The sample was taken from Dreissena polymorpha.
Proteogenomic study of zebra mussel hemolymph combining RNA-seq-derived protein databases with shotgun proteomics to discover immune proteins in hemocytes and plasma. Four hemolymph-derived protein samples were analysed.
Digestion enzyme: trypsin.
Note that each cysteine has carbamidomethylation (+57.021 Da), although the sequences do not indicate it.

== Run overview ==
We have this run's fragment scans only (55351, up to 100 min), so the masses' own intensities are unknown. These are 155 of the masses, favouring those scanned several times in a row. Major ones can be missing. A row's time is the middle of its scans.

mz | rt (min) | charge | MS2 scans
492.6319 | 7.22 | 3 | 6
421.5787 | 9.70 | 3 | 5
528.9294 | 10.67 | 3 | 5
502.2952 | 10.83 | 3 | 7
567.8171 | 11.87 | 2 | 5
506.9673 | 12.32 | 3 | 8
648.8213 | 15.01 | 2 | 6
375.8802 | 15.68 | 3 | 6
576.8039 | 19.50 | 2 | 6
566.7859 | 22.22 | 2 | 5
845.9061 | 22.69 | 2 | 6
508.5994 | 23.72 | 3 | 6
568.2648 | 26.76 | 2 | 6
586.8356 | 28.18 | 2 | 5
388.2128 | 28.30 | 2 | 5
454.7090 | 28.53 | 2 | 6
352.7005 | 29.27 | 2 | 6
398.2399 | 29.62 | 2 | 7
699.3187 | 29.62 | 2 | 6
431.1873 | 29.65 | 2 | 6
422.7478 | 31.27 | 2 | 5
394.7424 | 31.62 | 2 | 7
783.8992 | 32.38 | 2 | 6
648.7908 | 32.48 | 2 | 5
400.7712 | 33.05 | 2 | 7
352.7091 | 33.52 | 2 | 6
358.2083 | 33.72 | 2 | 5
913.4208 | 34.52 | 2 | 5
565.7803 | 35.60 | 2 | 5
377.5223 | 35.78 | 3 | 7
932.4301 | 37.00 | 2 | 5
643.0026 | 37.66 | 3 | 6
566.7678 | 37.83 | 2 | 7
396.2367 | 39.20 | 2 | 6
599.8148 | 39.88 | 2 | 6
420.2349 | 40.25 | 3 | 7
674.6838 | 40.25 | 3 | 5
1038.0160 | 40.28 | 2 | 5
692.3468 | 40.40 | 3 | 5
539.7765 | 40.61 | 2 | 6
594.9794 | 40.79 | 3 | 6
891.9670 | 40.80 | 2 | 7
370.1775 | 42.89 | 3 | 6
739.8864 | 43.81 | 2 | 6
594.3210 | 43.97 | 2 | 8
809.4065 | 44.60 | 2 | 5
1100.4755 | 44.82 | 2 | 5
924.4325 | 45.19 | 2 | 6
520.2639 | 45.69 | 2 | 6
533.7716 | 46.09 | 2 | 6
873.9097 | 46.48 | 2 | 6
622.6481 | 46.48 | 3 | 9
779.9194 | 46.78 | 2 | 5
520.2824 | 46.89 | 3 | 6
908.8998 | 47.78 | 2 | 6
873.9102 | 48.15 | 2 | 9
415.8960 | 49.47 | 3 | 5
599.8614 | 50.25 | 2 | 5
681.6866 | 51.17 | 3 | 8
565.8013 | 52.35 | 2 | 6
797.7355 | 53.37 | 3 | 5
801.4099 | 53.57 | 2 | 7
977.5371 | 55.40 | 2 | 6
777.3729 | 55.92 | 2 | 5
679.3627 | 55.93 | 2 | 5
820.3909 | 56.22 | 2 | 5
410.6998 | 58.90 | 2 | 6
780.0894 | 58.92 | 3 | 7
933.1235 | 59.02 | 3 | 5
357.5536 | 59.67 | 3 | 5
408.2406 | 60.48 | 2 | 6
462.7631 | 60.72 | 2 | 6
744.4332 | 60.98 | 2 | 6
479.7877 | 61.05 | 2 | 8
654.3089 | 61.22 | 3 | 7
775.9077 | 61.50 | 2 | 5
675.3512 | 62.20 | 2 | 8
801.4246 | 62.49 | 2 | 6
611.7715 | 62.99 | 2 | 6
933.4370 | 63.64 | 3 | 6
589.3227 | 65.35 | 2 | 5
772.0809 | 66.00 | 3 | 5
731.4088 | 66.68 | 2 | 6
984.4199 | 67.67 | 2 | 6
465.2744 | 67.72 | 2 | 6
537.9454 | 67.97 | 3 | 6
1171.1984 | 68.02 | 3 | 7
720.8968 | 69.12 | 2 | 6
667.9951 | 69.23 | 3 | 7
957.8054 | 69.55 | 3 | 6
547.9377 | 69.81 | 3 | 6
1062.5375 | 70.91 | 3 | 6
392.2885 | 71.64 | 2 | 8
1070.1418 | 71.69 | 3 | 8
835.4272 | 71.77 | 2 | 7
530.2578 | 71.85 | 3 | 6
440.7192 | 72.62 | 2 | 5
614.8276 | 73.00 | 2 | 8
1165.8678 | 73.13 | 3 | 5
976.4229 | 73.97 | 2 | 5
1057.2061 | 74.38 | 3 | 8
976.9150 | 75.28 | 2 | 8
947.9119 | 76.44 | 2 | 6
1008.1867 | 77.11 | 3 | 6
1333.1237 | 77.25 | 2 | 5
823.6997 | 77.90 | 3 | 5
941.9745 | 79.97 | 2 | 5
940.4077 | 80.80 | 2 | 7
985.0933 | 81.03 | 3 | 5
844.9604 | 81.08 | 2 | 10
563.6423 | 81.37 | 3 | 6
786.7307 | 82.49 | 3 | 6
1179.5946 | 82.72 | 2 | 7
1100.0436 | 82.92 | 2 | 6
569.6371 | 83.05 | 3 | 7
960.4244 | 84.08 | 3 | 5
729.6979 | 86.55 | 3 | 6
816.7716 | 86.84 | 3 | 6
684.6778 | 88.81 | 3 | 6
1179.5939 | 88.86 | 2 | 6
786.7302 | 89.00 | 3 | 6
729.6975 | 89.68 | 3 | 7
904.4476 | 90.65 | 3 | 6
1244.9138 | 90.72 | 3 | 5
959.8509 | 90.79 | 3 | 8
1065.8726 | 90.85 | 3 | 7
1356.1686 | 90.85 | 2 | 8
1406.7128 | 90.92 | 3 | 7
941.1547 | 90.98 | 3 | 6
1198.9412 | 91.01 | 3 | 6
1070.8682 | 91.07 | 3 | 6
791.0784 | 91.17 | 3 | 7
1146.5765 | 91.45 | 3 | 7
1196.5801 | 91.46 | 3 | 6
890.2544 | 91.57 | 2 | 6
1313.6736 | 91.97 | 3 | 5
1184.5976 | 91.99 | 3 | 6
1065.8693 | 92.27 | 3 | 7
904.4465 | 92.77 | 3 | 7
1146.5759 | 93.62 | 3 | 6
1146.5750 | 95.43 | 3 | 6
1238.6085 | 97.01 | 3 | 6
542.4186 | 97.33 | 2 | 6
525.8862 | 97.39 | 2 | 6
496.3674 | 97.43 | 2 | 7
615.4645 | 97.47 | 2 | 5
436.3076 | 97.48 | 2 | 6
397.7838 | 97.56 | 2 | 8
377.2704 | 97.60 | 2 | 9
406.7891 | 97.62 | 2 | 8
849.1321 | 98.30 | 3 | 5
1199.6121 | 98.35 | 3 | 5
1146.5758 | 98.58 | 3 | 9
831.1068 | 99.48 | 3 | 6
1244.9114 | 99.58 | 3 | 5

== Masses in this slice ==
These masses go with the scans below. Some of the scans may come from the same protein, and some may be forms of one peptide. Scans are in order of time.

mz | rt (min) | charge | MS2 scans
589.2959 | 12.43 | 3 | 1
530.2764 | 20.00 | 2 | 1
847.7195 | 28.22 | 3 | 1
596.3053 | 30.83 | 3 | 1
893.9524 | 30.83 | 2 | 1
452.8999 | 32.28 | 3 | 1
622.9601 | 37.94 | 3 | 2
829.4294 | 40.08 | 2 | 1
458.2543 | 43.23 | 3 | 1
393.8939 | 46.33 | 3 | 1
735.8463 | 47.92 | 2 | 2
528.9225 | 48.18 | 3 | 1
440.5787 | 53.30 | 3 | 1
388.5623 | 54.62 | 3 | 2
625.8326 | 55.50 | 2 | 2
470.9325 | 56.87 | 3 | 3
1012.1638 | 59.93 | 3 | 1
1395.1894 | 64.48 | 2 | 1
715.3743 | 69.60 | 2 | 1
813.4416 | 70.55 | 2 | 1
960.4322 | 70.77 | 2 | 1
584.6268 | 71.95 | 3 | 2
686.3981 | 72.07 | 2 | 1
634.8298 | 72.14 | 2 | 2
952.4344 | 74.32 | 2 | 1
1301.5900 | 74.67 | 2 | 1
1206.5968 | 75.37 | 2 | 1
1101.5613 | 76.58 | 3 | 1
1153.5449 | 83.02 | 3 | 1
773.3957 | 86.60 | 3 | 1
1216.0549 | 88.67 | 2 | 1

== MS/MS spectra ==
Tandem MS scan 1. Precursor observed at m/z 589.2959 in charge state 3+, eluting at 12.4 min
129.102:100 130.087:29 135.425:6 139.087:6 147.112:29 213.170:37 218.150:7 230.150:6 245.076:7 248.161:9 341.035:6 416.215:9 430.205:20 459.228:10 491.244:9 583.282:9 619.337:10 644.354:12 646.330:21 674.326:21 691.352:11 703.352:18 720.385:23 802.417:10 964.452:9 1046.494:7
Peak labels: no assignments
Rank 1: unidentified

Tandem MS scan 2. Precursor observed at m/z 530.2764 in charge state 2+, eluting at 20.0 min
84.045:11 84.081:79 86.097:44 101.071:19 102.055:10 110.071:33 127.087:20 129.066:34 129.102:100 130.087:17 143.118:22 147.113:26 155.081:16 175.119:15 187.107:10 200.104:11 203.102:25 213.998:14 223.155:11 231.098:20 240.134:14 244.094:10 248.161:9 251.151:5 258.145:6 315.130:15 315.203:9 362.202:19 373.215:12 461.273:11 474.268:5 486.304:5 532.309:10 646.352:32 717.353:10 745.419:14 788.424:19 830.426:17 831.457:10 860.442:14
Peak labels: y1 +K (147.113) | y2 +T (248.161) | y3 +N (362.202) | y4 +V (461.273) | y5 +A (532.309) | y6 +N (646.352) | y7 +V (745.419) | y7++ (373.215) | y8 +D (860.442) | b2 +AG (129.066) | b3 +A (200.104) | b4 +D (315.130) | y1-H2O (129.102) | y1-NH3 (130.087) | y5-NH3++ (258.145) | a2 (101.071) | int. GAD (244.094) | imm(K-NH3) (84.081)
Rank 1: AGADVNAVNTK (near certain, 99%)
Protein: Uncharacterized protein (DPMN_097146, A0A9D4LAK5)

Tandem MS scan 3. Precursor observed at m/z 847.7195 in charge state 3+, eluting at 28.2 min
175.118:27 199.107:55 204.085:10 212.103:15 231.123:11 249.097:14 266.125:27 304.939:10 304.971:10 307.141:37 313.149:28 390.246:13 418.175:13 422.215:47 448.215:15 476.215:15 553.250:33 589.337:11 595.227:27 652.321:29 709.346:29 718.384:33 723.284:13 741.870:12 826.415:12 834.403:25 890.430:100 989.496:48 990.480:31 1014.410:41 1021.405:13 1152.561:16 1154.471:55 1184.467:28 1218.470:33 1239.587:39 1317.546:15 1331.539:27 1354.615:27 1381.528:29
Peak labels: no assignments
Rank 1: none found
A peptide near this m/z would explain some peaks: TPNYGM(ox)YQQCQCK [z=2] - b2 (199.107) | y2 (307.141) | b3 (313.149) | b4 (476.215) | y7 (1014.410) | y9 (1218.470) | y10 (1381.528)

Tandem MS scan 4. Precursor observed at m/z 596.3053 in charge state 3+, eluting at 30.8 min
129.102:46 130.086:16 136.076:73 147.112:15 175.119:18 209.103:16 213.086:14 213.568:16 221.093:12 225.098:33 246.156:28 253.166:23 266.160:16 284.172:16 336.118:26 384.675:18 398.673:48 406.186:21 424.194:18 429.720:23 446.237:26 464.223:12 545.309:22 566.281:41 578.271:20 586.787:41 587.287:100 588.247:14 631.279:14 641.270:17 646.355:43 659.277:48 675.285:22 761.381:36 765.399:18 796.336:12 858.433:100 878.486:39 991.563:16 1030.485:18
Peak labels: y1 +K (147.112) | y2 +H (284.172) | y7 (765.399) | y8 +L (878.486) | y9 +I (991.563) | b2 +HS (225.098) | b5 +TFD (588.247) | b6 +A (659.277) | b7 +H (796.336) | b7++ (398.673) | y1-H2O (129.102) | y1-NH3 (130.086) | y2-H2O (266.160) | b6-H2O (641.270) | a6 (631.279)
Rank 1: HSTFDAHILGSHSLHK (near certain, 99%)
Protein: Thiaminase-2/PQQC domain-containing protein (DPMN_125119, A0A9D4GTD5)

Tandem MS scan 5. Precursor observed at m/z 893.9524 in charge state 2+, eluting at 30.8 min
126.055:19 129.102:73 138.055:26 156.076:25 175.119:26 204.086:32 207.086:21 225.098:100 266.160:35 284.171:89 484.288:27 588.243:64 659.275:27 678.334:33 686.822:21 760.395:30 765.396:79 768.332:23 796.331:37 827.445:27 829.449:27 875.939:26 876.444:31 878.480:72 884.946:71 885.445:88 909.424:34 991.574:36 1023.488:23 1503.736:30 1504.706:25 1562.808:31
The same neutral mass as scan 4, in a different charge state and at about the same time. The peaks in common include scan 4's b2, b5, b6, b7, y2, y7, y8 and y9.
Peak labels: y2 +HK (284.171) | y4 +SL (484.288) | y7 +GSH (765.396) | y8 +L (878.480) | y9 +I (991.574) | y14 (1562.808) | b2 +HS (225.098) | b5 +TFD (588.243) | b6 +A (659.275) | b7 +H (796.331) | b8 +I (909.424) | b14 (1503.736) | y1-H2O (129.102) | y2-H2O (266.160) | b2-H2O (207.086) | b13-H2O++ (686.822) | p-H2O++ (884.946) | p-NH3++ (885.445)
Rank 1: HSTFDAHILGSHSLHK (near certain, 99%)
Protein: Thiaminase-2/PQQC domain-containing protein (DPMN_125119, A0A9D4GTD5)

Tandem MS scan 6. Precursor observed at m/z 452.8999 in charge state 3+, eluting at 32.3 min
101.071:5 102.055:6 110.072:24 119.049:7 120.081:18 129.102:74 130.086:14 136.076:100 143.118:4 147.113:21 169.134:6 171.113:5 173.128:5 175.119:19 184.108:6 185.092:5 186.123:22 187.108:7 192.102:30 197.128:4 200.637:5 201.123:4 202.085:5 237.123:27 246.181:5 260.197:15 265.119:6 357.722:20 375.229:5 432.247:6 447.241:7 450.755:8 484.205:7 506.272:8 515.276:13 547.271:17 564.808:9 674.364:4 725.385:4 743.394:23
Peak labels: y1 +K (147.113) | y2 +V (246.181) | y3 +E (375.229) | y6 +AVE (674.364) | y1-H2O (129.102) | y1-NH3 (130.086) | a2 (171.113) | imm(E) (102.055) | imm(H) (110.072) | imm(Y) (136.076)
Rank 1: TPSPYHAVEEVK (very likely, 90%)
Protein: Aspartyl aminopeptidase (DPMN_074403, A0A9D3YJQ0)

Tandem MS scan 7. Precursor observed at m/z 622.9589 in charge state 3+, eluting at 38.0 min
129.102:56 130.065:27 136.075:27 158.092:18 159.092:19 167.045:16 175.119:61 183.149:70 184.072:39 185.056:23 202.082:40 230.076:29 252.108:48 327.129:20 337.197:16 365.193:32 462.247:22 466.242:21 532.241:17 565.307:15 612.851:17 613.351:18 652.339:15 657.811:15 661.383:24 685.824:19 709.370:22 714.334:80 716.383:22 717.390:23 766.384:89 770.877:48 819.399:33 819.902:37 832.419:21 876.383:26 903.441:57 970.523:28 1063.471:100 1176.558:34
Peak labels: y1 +R (175.119) | y4 +GFS (466.242) | y5 +V (565.307) | y6 +S (652.339) | y7 +G (709.370) | y8 +G (766.384) | y9 +H (903.441) | y10 +C (1063.471) | y10++ (532.241) | y11 +I (1176.558) | y13++ +GH (685.824) | y14++ +G (714.334) | y15++ +L (770.877) | y16++ +P (819.399) | b2 +ND (230.076) | b3 +P (327.129) | y1-NH3 (158.092) | a2 (202.082) | int. GGH (252.108) | int. LGGH (365.193) | int. PLGGH (462.247) | y16++ 13C (819.902)
Rank 1: NDPLGGHICHGGSVGFSR (near certain, 99%)
Protein: Aldose 1-epimerase (DPMN_086920, A0A9D4KT75)

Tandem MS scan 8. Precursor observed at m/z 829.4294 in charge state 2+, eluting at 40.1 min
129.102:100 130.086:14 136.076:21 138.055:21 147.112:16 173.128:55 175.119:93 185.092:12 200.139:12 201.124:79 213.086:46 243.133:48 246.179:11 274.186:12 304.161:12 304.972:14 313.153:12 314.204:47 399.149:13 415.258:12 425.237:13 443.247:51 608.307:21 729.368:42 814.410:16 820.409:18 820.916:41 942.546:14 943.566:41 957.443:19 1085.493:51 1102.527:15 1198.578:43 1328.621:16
Peak labels: y1 +R (175.119) | y2 +E (304.161) | y8 (1102.527) | y9++ +I (608.307) | y11++ +LE (729.368) | b2 +SL (201.124) | b3 +L (314.204) | b4 +E (443.247) | b10 (1198.578) | y7-NH3 (957.443) | y8-NH3 (1085.493) | b4-H2O (425.237) | a2 (173.128) | p-H2O++ (820.409) | p-NH3++ (820.916) | int. LE (243.133)
Rank 1: SLLEIQQQEERER (very likely, 95%)
Protein: GYF domain-containing protein (DPMN_120162, A0A9D4GJW4)

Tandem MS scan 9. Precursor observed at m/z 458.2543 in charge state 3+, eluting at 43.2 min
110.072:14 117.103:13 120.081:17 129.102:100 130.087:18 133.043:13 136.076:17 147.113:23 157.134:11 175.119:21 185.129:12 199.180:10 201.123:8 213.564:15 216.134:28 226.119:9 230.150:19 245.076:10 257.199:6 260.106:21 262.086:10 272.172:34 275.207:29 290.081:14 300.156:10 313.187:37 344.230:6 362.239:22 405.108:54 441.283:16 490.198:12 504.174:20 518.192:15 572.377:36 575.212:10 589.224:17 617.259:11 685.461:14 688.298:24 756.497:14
Peak labels: y1 +K (147.113) | y2 +K (275.207) | y3 +S (362.239) | y4++ +P (230.150) | y5 +L (572.377) | y6 +I (685.461) | y7 +A (756.497) | b2 +VC (260.106) | b4 +ED (504.174) | b5 +I (617.259) | b6 +A (688.298) | y1-H2O (129.102) | y1-NH3 (130.087) | y2-H2O (257.199) | y3-H2O (344.230) | y4-H2O (441.283) | int. DIA (300.156) | int. PSK (313.187) | int. CED (405.108) | int. CEDI (518.192) | imm(C(cam)) (133.043)
Rank 1: VCEDIAILPSKK (near certain, 99%)
Protein: Small ribosomal subunit protein eS17 (DPMN_113043, A0A9D4QQB1)

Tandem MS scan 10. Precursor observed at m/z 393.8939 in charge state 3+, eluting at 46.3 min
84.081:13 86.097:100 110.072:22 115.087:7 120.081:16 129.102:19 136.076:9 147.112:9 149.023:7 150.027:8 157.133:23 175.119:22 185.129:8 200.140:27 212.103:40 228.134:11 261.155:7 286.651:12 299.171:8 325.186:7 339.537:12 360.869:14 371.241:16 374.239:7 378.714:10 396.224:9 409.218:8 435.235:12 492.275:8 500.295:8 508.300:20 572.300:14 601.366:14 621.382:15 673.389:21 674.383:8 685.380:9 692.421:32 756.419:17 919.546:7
Peak labels: y1 +R (175.119) | y3 +LM(ox) (435.235) | y4 +H (572.300) | y4++ (286.651) | y5 +I (685.380) | y6 +A (756.419) | y6++ (378.714) | y8++ +NI (492.275) | y9+++ +P (360.869) | y3-CH4SO (371.241) | y4-CH4SO (508.300) | y5-CH4SO (621.382) | y6-CH4SO (692.421) | y8-CH4SO (919.546) | int. NIA (299.171) | int. PNI (325.186) | int. PNIA (396.224) | imm(L/I) (86.097) | imm(H) (110.072)
Rank 1: VPNIAIHLM(ox)R (near certain, 99%)
Protein: Aspartyl aminopeptidase (DPMN_074403, A0A9D3YJQ0)

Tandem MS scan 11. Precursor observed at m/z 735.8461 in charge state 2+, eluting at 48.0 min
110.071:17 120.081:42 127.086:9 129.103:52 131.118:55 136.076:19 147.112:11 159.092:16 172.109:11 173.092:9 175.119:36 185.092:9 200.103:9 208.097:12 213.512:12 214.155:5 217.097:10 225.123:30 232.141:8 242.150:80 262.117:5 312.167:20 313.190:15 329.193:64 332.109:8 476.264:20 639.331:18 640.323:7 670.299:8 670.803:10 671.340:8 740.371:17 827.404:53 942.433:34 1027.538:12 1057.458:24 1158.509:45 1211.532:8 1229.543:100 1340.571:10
Peak labels: y1 +R (175.119) | y2 +G (232.141) | y3 +P (329.193) | y4 +F (476.264) | y5 +Y (639.331) | y6 +T (740.371) | y7 +S (827.404) | y8 +D (942.433) | y9 +D (1057.458) | y10 +T (1158.509) | y11 +A (1229.543) | b2 +IQ (242.150) | b3 +A (313.190) | y3-NH3 (312.167) | y11-H2O (1211.532) | y12-NH3 (1340.571) | y12-H2O++ (670.299) | b2-NH3 (225.123) | a2 (214.155) | int. QA-CO (172.109) | int. AT (173.092) | int. QA (200.103) | int. TDD (332.109) | imm(F) (120.081) | imm(Y) (136.076) | y12-H2O++ 13C (670.803)
Rank 1: IQATDDSTYFPGR (near certain, 99%)
Protein: Phenylalanyl tRNA synthetase beta chain core domain-containing protein (DPMN_130578, A0A9D4H7U7)

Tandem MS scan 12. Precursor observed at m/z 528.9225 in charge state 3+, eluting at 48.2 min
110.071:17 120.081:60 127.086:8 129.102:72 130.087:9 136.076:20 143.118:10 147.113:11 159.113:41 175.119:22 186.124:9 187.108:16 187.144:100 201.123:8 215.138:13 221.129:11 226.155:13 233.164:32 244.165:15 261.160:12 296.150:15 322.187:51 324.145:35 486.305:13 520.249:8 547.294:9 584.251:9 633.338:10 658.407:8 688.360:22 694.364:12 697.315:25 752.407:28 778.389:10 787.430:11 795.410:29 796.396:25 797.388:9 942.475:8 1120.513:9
Peak labels: y1 +R (175.119) | y2 +F (322.187) | y4 +M(ox)D (584.251) | b2 +TI (215.138) | y4-CH4SO (520.249) | y5-CH4SO (633.338) | b12-NH3++ (697.315) | a2 (187.144) | imm(F) (120.081)
Rank 1: TISVEDDKIM(ox)DFR (very likely, 90%)
Protein: Aldose 1-epimerase (DPMN_086920, A0A9D4KT75)

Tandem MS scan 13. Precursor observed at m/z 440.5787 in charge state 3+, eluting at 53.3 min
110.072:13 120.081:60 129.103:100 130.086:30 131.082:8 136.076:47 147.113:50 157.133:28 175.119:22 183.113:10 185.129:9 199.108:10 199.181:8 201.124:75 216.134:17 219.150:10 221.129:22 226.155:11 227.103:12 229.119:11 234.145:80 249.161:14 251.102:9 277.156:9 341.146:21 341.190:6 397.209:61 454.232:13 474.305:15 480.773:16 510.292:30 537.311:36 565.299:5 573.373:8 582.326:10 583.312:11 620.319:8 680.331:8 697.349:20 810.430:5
Peak labels: y1 +K (147.113) | y2 +S (234.145) | y3 +Y (397.209) | y3++ (199.108) | y4 +L (510.292) | b2 +DL (229.119) | b5 +KPE (583.312) | b6 +N (697.349) | b7 +L (810.430) | y1-H2O (129.103) | y1-NH3 (130.086) | y2-H2O (216.134) | b5-H2O (565.299) | b6-NH3 (680.331) | a2 (201.124) | int. KP (226.155) | int. PE (227.103) | int. LY-CO (249.161) | int. YS (251.102) | int. LY (277.156) | int. PEN (341.146) | int. PENL (454.232) | imm(Y) (136.076)
Rank 1: DLKPENLLYSK (near certain, 99%)
Protein: non-specific serine/threonine protein kinase (DPMN_005434, A0A9D4MQ90)

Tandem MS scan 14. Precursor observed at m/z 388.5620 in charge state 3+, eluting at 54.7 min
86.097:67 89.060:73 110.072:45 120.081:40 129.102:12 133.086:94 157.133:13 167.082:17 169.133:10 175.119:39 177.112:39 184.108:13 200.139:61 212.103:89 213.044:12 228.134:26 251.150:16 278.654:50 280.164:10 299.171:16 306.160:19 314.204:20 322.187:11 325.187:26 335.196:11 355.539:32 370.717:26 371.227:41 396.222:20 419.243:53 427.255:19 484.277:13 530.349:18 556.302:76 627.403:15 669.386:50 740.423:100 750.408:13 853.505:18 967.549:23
Against scan 10, the neutral mass is about 16.00 Da lighter. The peaks in common include scan 10's y1. Shifted by that mass, divided by the ion's charge: that scan's y3 to 419.243, y4 to 556.302, y4++ to 278.654, y5 to 669.386, y6 to 740.423.
Peak labels: y1 +R (175.119) | y2 +M (306.160) | y3 +L (419.243) | y4 +H (556.302) | y4++ (278.654) | y5 +I (669.386) | y5++ (335.196) | y6 +A (740.423) | y6++ (370.717) | y7 +I (853.505) | y7++ (427.255) | y8 +N (967.549) | y8++ (484.277) | y9+++ +P (355.539) | a2 (169.133) | int. PN-CO (184.108) | int. NI-CO (200.139) | int. PN (212.103) | int. NI (228.134) | int. IH (251.150) | int. NIA (299.171) | int. AIH (322.187) | int. PNI (325.187) | int. PNIA (396.222) | imm(L/I) (86.097) | imm(H) (110.072)
Rank 1: VPNIAIHLMR (near certain, 99%)
Protein: Aspartyl aminopeptidase (DPMN_074403, A0A9D3YJQ0)

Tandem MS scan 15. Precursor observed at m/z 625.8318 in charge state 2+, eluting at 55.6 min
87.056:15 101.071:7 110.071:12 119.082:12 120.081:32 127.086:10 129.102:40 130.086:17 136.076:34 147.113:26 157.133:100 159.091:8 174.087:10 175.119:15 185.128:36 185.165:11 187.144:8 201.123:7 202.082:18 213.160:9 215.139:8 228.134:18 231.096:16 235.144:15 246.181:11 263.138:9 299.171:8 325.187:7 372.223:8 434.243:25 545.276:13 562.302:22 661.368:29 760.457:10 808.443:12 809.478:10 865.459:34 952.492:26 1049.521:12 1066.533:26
Peak labels: y1 +K (147.113) | y2 +V (246.181) | y4 +GM (434.243) | y5 +Q (562.302) | y6 +V (661.368) | y7 +F (808.443) | y8 +G (865.459) | y9 +S (952.492) | y10 +N (1066.533) | b2 +AL (185.128) | b3 +N (299.171) | y1-H2O (129.102) | y1-NH3 (130.086) | y5-NH3 (545.276) | a2 (157.133) | int. NS-CO (174.087) | int. NS (202.082) | int. LN (228.134) | imm(N) (87.056) | imm(Q) (101.071) | imm(F) (120.081)
Rank 1: ALNSGFVQGMVK (near certain, 99%)
Protein: Thiaminase-2/PQQC domain-containing protein (DPMN_125119, A0A9D4GTD5)

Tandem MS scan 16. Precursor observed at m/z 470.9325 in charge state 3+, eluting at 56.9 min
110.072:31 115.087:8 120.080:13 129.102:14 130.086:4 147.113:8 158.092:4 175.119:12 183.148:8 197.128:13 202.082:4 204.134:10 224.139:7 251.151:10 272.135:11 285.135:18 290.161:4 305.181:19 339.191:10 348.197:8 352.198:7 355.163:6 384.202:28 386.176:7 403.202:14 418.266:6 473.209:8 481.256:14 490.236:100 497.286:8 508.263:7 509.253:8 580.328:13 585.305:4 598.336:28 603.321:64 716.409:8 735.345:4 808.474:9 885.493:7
Peak labels: y1 +R (175.119) | y3 +NN (403.202) | y4 +S (490.236) | y5 +L (603.321) | y6 +L (716.409) | b3 +VFH (384.202) | b4 +L (497.286) | b5 +T (598.336) | b6++ +P (348.197) | b7 +L (808.474) | y1-NH3 (158.092) | y2-NH3 (272.135) | y3-NH3 (386.176) | y4-NH3 (473.209) | y5-H2O (585.305) | b5-H2O (580.328) | b6-H2O++ (339.191) | int. SN (202.082) | int. HL (251.151) | int. FH (285.135) | int. HLT (352.198) | imm(H) (110.072) | imm(F) (120.080)
Rank 1: VFHLTPLLSNNR (near certain, 99%)
Protein: Arrestin C-terminal-like domain-containing protein (DPMN_134151, A0A9D4FWQ1)

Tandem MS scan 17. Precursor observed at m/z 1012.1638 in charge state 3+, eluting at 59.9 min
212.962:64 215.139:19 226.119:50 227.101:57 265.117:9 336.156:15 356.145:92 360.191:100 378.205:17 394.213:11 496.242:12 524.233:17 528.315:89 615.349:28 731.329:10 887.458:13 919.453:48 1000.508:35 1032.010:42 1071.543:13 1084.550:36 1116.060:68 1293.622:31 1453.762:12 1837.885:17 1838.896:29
Peak labels: y5 (528.315) | y6 +S (615.349) | y13 (1453.762) | y17 (1837.885) | y17++ (919.453) | y19++ +PQ (1032.010) | y21++ +PA (1116.060) | y24++ +PEE (1293.622) | b2 +LT (215.139) | b3 +Y (378.205) | y17-CH4SO++ (887.458) | b3-H2O (360.191) | int. PQ (226.119) | int. PE (227.101) | int. TY (265.117) | int. TYA (336.156) | int. PEE (356.145) | int. PEEPA (524.233) | y17 13C (1838.896)
Rank 1: LTYAPEEPAPQPSAETSKDFM(ox)ISPGNIK (very likely, 90%)
Protein: Arrestin C-terminal-like domain-containing protein (DPMN_134151, A0A9D4FWQ1)

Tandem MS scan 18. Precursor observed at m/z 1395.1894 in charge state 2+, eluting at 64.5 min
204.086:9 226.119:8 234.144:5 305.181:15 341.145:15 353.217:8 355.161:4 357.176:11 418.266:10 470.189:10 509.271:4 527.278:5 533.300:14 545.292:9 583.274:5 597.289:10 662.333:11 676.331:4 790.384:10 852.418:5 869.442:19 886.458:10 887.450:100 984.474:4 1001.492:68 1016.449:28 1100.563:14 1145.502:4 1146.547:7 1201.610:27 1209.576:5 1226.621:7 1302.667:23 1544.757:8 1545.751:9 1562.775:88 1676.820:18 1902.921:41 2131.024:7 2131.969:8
Peak labels: no assignments
Rank 1: no peptide assigned

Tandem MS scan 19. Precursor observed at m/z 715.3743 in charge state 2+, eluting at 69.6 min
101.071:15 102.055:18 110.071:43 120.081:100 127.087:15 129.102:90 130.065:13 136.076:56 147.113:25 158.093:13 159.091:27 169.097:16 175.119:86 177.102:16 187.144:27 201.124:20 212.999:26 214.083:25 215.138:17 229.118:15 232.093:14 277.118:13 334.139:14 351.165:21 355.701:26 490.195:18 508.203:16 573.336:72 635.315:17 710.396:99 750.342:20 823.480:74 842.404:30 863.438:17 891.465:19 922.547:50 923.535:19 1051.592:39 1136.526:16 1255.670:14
Peak labels: y1 +R (175.119) | y5 (573.336) | y6 +H (710.396) | y6++ (355.701) | y7 +I (823.480) | y8 +V (922.547) | y9 +E (1051.592) | y11 +GF (1255.670) | b3 +SSG (232.093) | b5 +FE (508.203) | y1-NH3 (158.093) | b3-H2O (214.083) | b5-H2O (490.195) | int. EV-CO (201.124) | int. EV (229.118) | int. FE (277.118) | int. GFE (334.139) | imm(E) (102.055) | imm(H) (110.071) | imm(F) (120.081)
Rank 1: SSGFEVIHGLLDR (near certain, 99%)
Protein: Phenylalanyl tRNA synthetase beta chain core domain-containing protein (DPMN_130578, A0A9D4H7U7)

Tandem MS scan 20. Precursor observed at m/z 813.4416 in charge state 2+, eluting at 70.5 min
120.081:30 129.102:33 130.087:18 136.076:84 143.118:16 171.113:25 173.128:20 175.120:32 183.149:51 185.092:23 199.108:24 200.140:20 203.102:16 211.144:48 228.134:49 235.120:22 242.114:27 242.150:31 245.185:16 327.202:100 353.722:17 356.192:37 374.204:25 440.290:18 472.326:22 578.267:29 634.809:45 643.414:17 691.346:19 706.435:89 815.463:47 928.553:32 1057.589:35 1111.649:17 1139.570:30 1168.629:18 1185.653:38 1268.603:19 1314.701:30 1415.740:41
Peak labels: y2 +II (245.185) | y5 +REI (643.414) | y7 +GD (815.463) | y8 +I (928.553) | y9 +E (1057.589) | y10 +Q (1185.653) | y11 +E (1314.701) | y12 +T (1415.740) | b2 +LP (211.144) | b10 (1139.570) | b11 +E (1268.603) | b11++ (634.809) | b12++ +I (691.346) | y10-NH3 (1168.629) | a2 (183.149)
Rank 1: LPTEQEIGDREIII (near certain, 99%)
Protein: NADH dehydrogenase [ubiquinone] 1 beta subcomplex subunit 11, mitochondrial (DPMN_017305, A0A9D4S814)

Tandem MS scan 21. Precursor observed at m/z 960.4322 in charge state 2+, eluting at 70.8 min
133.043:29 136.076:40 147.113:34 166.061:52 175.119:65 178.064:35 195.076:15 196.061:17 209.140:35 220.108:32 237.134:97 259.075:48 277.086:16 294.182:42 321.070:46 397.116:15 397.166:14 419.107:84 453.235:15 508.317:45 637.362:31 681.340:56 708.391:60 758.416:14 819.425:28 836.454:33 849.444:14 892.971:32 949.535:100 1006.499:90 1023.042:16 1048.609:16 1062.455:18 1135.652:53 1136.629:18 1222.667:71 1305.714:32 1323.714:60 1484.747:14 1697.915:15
Peak labels: y1 +K (147.113) | y2 +F (294.182) | y4 +TL (508.317) | y5 +E (637.362) | y6 +A (708.391) | y7 +Q (836.454) | y8 +L (949.535) | y9 +V (1048.609) | y10 +S (1135.652) | y11 +S (1222.667) | y12 +T (1323.714) | b2 +EM(ox) (277.086) | y7-NH3 (819.425) | y12-H2O (1305.714) | b2-H2O (259.075) | b3-H2O (419.107) | int. CC (321.070) | imm(C(cam)) (133.043)
Rank 1: EM(ox)CCTSSVLQAETLFK (near certain, 99%)
Protein: Aspartyl aminopeptidase (DPMN_074403, A0A9D3YJQ0)

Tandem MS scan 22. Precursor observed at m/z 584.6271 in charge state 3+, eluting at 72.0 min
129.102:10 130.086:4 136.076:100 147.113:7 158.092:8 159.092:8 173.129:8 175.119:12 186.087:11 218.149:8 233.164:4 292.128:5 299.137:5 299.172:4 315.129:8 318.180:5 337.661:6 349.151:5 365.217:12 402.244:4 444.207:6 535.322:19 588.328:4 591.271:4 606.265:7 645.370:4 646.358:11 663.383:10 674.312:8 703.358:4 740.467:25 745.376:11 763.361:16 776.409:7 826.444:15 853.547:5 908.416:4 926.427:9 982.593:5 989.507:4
Peak labels: y1 +K (147.113) | y2 +A (218.149) | y3 +F (365.217) | y5 +GL (535.322) | y6 +Q (663.383) | y7 +Y (826.444) | y8 +Y (989.507) | b4 (444.207) | b5 +F (591.271) | b7 +TA (763.361) | b8 +Y (926.427) | y1-H2O (129.102) | y1-NH3 (130.086) | y6-NH3 (646.358) | b6-H2O (674.312) | b6-H2O++ (337.661) | b8-H2O (908.416) | int. YQ (292.128) | int. QGL (299.172) | int. GLF (318.180) | int. YQG (349.151) | imm(Y) (136.076)
Rank 1: KAEDFTAYYQGLFAK (near certain, 99%)
Protein: Thiaminase-2/PQQC domain-containing protein (DPMN_125119, A0A9D4GTD5)
Further peaks fit a co-eluting peptide: NAELPLLLER [z=2] - y1 (175.119) | b2 (186.087) | b3 (315.129) | y6 (740.467) | y7 (853.547) | y8 (982.593)

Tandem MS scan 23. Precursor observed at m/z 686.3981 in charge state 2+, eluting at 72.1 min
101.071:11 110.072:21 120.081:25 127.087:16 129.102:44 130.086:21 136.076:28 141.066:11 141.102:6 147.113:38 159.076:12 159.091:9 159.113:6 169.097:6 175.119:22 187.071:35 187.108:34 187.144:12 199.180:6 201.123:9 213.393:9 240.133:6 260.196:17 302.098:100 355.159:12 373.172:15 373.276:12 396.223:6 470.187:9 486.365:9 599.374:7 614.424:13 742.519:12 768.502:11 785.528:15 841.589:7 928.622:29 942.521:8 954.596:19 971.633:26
Peak labels: y1 +K (147.113) | y2 +I (260.196) | y4 +LL (486.365) | y5 +Q (614.424) | y6 +K(carb) (785.528) | y8 +SV (971.633) | b2 +AD (187.071) | b3 +D (302.098) | y1-H2O (129.102) | y1-NH3 (130.086) | y6-NH3 (768.502) | y8-NH3 (954.596) | b5-H2O (470.187) | a2 (159.076) | int. VS-CO (159.113) | int. VS-H2O (169.097) | int. VS (187.108) | imm(Q) (101.071)
Rank 1: ADDVSVK(carb)QLLIK (very likely, 85%); else other (long shot, 15%)
Protein: Thiaminase-2/PQQC domain-containing protein (DPMN_125119, A0A9D4GTD5)

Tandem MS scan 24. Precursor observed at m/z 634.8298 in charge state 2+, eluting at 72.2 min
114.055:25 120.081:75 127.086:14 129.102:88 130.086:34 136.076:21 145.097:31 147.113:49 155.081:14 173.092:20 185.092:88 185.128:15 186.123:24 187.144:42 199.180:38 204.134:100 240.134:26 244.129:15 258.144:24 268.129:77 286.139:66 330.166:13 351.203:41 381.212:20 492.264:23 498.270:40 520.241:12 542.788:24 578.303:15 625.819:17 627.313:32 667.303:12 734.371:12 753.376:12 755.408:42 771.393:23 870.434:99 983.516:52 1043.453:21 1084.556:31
Peak labels: y1 +K (147.113) | y2 +G (204.134) | y3 +F (351.203) | y4 +F (498.270) | y5 +E (627.313) | y6 +K (755.408) | y7 +D (870.434) | y8 +L (983.516) | y8++ (492.264) | y9 +T (1084.556) | y9++ (542.788) | y10++ +A (578.303) | b1 +(ac)-A (114.055) | b2 +A (185.092) | b3 +T (286.139) | b7 (771.393) | y1-H2O (129.102) | y1-NH3 (130.086) | y2-H2O (186.123) | b3-H2O (268.129) | b4-H2O (381.212) | b7-H2O (753.376) | a3 (258.144) | p-H2O++ (625.819) | int. AT-CO (145.097) | int. AT-H2O (155.081) | int. AT (173.092) | int. DK (244.129) | int. TLD (330.166) | int. DKEF (520.241) | imm(F) (120.081)
Rank 1: (ac)-AATLDKEFFGK (near certain, 99%)
Protein: Aldose 1-epimerase (DPMN_086920, A0A9D4KT75)

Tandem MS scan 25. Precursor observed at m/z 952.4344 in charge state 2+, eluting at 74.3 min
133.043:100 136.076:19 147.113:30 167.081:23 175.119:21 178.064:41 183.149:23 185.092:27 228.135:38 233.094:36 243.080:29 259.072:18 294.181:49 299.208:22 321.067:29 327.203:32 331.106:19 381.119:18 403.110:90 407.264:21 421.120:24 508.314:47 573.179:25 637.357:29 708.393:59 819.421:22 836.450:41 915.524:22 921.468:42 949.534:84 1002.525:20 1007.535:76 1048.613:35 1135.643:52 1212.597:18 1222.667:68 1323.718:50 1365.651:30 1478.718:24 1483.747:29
Against scan 21, the neutral mass is about 16.00 Da lighter. Shared peaks include that scan's y5, y6, y7, y8, y9, y10, y11 and y12.
Peak labels: y1 +K (147.113) | y2 +F (294.181) | y3 +L (407.264) | y4 +T (508.314) | y5 +E (637.357) | y6 +A (708.393) | y7 +Q (836.450) | y8 +L (949.534) | y9 +V (1048.613) | y10 +S (1135.643) | y11 +S (1222.667) | y12 +T (1323.718) | y13 +C (1483.747) | b3 +EMC (421.120) | y7-NH3 (819.421) | b2-H2O (243.080) | b3-H2O (403.110) | a2 (233.094) | int. CC (321.067) | imm(C(cam)) (133.043)
Rank 1: EMCCTSSVLQAETLFK (near certain, 99%)
Protein: Aspartyl aminopeptidase (DPMN_074403, A0A9D3YJQ0)

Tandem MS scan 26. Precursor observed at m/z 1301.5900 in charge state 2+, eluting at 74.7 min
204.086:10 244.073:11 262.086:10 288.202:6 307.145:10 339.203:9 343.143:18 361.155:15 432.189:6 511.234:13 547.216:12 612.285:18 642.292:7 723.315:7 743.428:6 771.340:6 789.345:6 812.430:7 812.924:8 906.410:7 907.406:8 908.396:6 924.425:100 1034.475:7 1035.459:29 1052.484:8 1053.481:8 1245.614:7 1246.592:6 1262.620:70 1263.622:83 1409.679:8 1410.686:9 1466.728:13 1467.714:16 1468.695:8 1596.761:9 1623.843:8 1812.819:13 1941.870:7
Peak labels: y2 +CK (307.145) | y4 +GF (511.234) | y5 +T (612.285) | y8 +PSQ (924.425) | y9 +Q (1052.484) | y11 +PI (1262.620) | y12 +F (1409.679) | y13 +G (1466.728) | y16++ +SEE (906.410) | b2 +CT (262.086) | b3 +V (361.155) | b4 +A (432.189) | b5 +D (547.216) | b7 +LE (789.345) | y6-NH3 (723.315) | y8-NH3 (907.406) | y9-H2O (1034.475) | y9-NH3 (1035.459) | b2-H2O (244.073) | b3-H2O (343.143) | b6-H2O (642.292) | b7-H2O (771.340) | int. PIQ (339.203) | y9 13C (1053.481) | y11 13C (1263.622) | y12 13C (1410.686)
Rank 1: CTVADLESEEGFPIQPSQTGFCK at M+2 (very likely, 95%)
Protein: Arrestin C-terminal-like domain-containing protein (DPMN_134151, A0A9D4FWQ1)

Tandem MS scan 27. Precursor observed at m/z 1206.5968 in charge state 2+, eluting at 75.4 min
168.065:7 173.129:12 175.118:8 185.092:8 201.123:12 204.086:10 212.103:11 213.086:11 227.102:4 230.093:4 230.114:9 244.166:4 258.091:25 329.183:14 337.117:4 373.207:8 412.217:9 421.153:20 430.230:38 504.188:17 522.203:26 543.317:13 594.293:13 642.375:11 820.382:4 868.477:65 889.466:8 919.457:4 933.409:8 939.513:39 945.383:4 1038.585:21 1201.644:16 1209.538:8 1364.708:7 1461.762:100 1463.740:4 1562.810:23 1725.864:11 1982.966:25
Peak labels: y3 +PEK (373.207) | y5 +LG (543.317) | y6 +V (642.375) | y8 +PE (868.477) | y9 +A (939.513) | y10 +V (1038.585) | y11 +Y (1201.644) | y12 +Y (1364.708) | y13 +P (1461.762) | y14 +T (1562.810) | y15 +Y (1725.864) | b2 +SL (201.123) | b3 +Q (329.183) | b4 +T (430.230) | b17 (1982.966) | b4-H2O (412.217) | b8-H2O (933.409) | a2 (173.129) | int. QT-H2O (212.103) | int. PE (227.102) | int. QT (230.114) | int. PC (258.091) | int. PCY (421.153) | int. TPCY (522.203) | int. PYYVA (594.293)
Rank 1: SLQTPCYTPYYVAPEVLGPEK (near certain, 99%)
Protein: non-specific serine/threonine protein kinase (DPMN_005434, A0A9D4MQ90)

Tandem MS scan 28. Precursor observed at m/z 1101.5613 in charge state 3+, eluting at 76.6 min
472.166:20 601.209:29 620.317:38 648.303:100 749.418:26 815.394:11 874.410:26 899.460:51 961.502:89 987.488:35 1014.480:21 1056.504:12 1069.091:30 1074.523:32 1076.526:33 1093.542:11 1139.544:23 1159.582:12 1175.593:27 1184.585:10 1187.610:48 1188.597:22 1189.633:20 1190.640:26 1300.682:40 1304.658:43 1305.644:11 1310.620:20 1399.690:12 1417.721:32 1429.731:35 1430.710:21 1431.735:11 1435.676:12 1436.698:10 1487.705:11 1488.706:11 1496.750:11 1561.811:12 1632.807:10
Peak labels: y6 (749.418) | y8 +PD (961.502) | y9 +D (1076.526) | y10 +V (1175.593) | y11 +E (1304.658) | y12 +I (1417.721) | b5 (648.303) | b7 +PE (874.410) | b8 +I (987.488) | b9 +S (1074.523) | b10 +L (1187.610) | b11 +L (1300.682) | b12 +E (1429.731) | y12-H2O (1399.690) | b9-H2O (1056.504) | a5 (620.317)
Rank 1: RDNYVPEISLLEQNDVIEVDPDTKEMLK (very likely, 90%)
Protein: Small ribosomal subunit protein eS17 (DPMN_113043, A0A9D4QQB1)

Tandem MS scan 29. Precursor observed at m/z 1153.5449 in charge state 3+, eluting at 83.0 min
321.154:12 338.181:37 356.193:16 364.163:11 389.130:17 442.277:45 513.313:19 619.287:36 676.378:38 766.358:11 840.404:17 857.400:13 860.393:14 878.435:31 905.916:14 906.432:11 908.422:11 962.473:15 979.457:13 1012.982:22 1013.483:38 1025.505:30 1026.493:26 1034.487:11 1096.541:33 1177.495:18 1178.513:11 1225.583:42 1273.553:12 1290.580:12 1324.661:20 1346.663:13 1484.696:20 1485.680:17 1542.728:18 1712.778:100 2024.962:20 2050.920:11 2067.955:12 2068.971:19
Peak labels: no assignments
Rank 1: unidentified

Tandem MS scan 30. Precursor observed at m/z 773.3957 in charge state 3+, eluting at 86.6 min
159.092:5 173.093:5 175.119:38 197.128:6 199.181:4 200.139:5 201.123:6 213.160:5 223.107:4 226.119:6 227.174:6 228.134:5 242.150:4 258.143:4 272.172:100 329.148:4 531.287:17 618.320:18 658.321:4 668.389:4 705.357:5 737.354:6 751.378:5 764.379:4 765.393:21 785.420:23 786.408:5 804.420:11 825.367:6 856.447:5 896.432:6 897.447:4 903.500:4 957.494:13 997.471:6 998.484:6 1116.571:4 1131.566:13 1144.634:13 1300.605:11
Peak labels: no assignments
Rank 1: no reliable match

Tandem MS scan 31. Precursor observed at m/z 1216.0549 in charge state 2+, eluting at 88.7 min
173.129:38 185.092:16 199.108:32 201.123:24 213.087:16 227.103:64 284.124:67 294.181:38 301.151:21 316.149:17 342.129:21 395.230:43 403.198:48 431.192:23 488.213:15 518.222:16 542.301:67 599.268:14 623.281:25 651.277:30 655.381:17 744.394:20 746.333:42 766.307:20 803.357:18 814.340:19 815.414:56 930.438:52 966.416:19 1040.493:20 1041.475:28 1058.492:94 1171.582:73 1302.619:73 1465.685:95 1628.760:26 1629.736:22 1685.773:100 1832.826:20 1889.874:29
Peak labels: y2 +FK (294.181) | y3 +T (395.230) | y4 +F (542.301) | y5 +I (655.381) | y6 +C (815.414) | y7 +D (930.438) | y8 +Q (1058.492) | y9 +I (1171.582) | y10 +M (1302.619) | y11 +Y (1465.685) | y12 +Y (1628.760) | y13 +G (1685.773) | y14 +F (1832.826) | y15 +G (1889.874) | b2 +SL (201.123) | b3 +D (316.149) | b6 +PEG (599.268) | b7 +F (746.333) | b8 +G (803.357) | b9 +Y (966.416) | y8-H2O (1040.493) | y8-NH3 (1041.475) | a2 (173.129) | int. DP-CO (185.092) | int. PE-CO (199.108) | int. DP (213.087) | int. PE (227.103) | int. PEG (284.124) | int. DPE (342.129) | int. PEGF (431.192) | int. PEGFG (488.213) | int. PEGFGY (651.277)
Rank 1: SLDPEGFGYYMIQDCIFTFK (near certain, 99%)
Protein: Thiaminase-2/PQQC domain-containing protein (DPMN_125119, A0A9D4GTD5)

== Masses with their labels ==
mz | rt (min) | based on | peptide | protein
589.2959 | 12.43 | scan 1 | unknown | -
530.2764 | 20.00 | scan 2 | AGADVNAVNTK | Uncharacterized protein (A0A9D4LAK5)
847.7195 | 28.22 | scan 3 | unknown | -
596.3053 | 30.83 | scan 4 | HSTFDAHILGSHSLHK | Thiaminase-2/PQQC domain-containing protein (A0A9D4GTD5)
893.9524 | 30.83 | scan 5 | HSTFDAHILGSHSLHK | Thiaminase-2/PQQC domain-containing protein (A0A9D4GTD5)
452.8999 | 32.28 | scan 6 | TPSPYHAVEEVK | Aspartyl aminopeptidase (A0A9D3YJQ0)
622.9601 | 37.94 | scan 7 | NDPLGGHICHGGSVGFSR | Aldose 1-epimerase (A0A9D4KT75)
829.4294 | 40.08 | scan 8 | SLLEIQQQEERER | GYF domain-containing protein (A0A9D4GJW4)
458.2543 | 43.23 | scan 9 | VCEDIAILPSKK | Small ribosomal subunit protein eS17 (A0A9D4QQB1)
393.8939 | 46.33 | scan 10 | VPNIAIHLM(ox)R | Aspartyl aminopeptidase (A0A9D3YJQ0)
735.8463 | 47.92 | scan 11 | IQATDDSTYFPGR | Phenylalanyl tRNA synthetase beta chain core domain-containing protein (A0A9D4H7U7)
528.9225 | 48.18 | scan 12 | TISVEDDKIM(ox)DFR | Aldose 1-epimerase (A0A9D4KT75)
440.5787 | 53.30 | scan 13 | DLKPENLLYSK | non-specific serine/threonine protein kinase (A0A9D4MQ90)
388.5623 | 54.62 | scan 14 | VPNIAIHLMR | Aspartyl aminopeptidase (A0A9D3YJQ0)
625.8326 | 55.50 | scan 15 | ALNSGFVQGMVK | Thiaminase-2/PQQC domain-containing protein (A0A9D4GTD5)
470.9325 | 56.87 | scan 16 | VFHLTPLLSNNR | Arrestin C-terminal-like domain-containing protein (A0A9D4FWQ1)
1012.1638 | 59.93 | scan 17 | LTYAPEEPAPQPSAETSKDFM(ox)ISPGNIK | Arrestin C-terminal-like domain-containing protein (A0A9D4FWQ1)
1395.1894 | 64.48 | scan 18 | unknown | -
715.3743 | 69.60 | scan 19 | SSGFEVIHGLLDR | Phenylalanyl tRNA synthetase beta chain core domain-containing protein (A0A9D4H7U7)
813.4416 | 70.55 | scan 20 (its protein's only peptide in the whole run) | LPTEQEIGDREIII | NADH dehydrogenase [ubiquinone] 1 beta subcomplex subunit 11, mitochondrial (A0A9D4S814) (rests on one peptide)
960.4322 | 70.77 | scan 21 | EM(ox)CCTSSVLQAETLFK | Aspartyl aminopeptidase (A0A9D3YJQ0)
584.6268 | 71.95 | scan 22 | KAEDFTAYYQGLFAK | Thiaminase-2/PQQC domain-containing protein (A0A9D4GTD5)
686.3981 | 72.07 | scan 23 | ADDVSVK(carb)QLLIK | Thiaminase-2/PQQC domain-containing protein (A0A9D4GTD5)
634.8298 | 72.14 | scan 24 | (ac)-AATLDKEFFGK | Aldose 1-epimerase (A0A9D4KT75)
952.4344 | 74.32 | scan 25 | EMCCTSSVLQAETLFK | Aspartyl aminopeptidase (A0A9D3YJQ0)
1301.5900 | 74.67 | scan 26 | CTVADLESEEGFPIQPSQTGFCK at M+2 | Arrestin C-terminal-like domain-containing protein (A0A9D4FWQ1)
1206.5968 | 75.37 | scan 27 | SLQTPCYTPYYVAPEVLGPEK | non-specific serine/threonine protein kinase (A0A9D4MQ90)
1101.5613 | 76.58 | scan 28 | RDNYVPEISLLEQNDVIEVDPDTKEMLK | Small ribosomal subunit protein eS17 (A0A9D4QQB1)
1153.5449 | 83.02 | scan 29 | unknown | -
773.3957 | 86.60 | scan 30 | unknown | -
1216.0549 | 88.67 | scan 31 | SLDPEGFGYYMIQDCIFTFK | Thiaminase-2/PQQC domain-containing protein (A0A9D4GTD5)

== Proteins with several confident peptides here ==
- Scans 4, 5, 15, 22, 23 and 31: 5 peptides of Thiaminase-2/PQQC domain-containing protein (DPMN_125119, A0A9D4GTD5). These scans cover residues 9-24, 52-63, 65-84 and 96-122 of its 216 residues.
- Scans 6, 10, 14, 21 and 25: 3 peptides of Aspartyl aminopeptidase (DPMN_074403, A0A9D3YJQ0). These scans cover residues 21-32, 155-164 and 440-455 of its 470 residues.
- Scans 7, 12 and 24: 3 peptides of Aldose 1-epimerase (DPMN_086920, A0A9D4KT75). These scans cover residues 2-12, 101-118 and 218-230 of its 353 residues.
- Scans 9 and 28: 2 peptides of Small ribosomal subunit protein eS17 (DPMN_113043, A0A9D4QQB1). These scans cover residues 34-45 and 81-108 of its 146 residues.
- Scans 11 and 19: 2 peptides of Phenylalanyl tRNA synthetase beta chain core domain-containing protein (DPMN_130578, A0A9D4H7U7). These scans cover residues 106-118 and 136-148 of its 190 residues.
- Scans 13 and 27: 2 peptides of non-specific serine/threonine protein kinase (DPMN_005434, A0A9D4MQ90). These scans cover residues 147-157 and 180-200 of its 367 residues.
- Scans 16, 17 and 26: 3 peptides of Arrestin C-terminal-like domain-containing protein (DPMN_134151, A0A9D4FWQ1). These scans cover residues 173-200 and 253-287 of its 419 residues.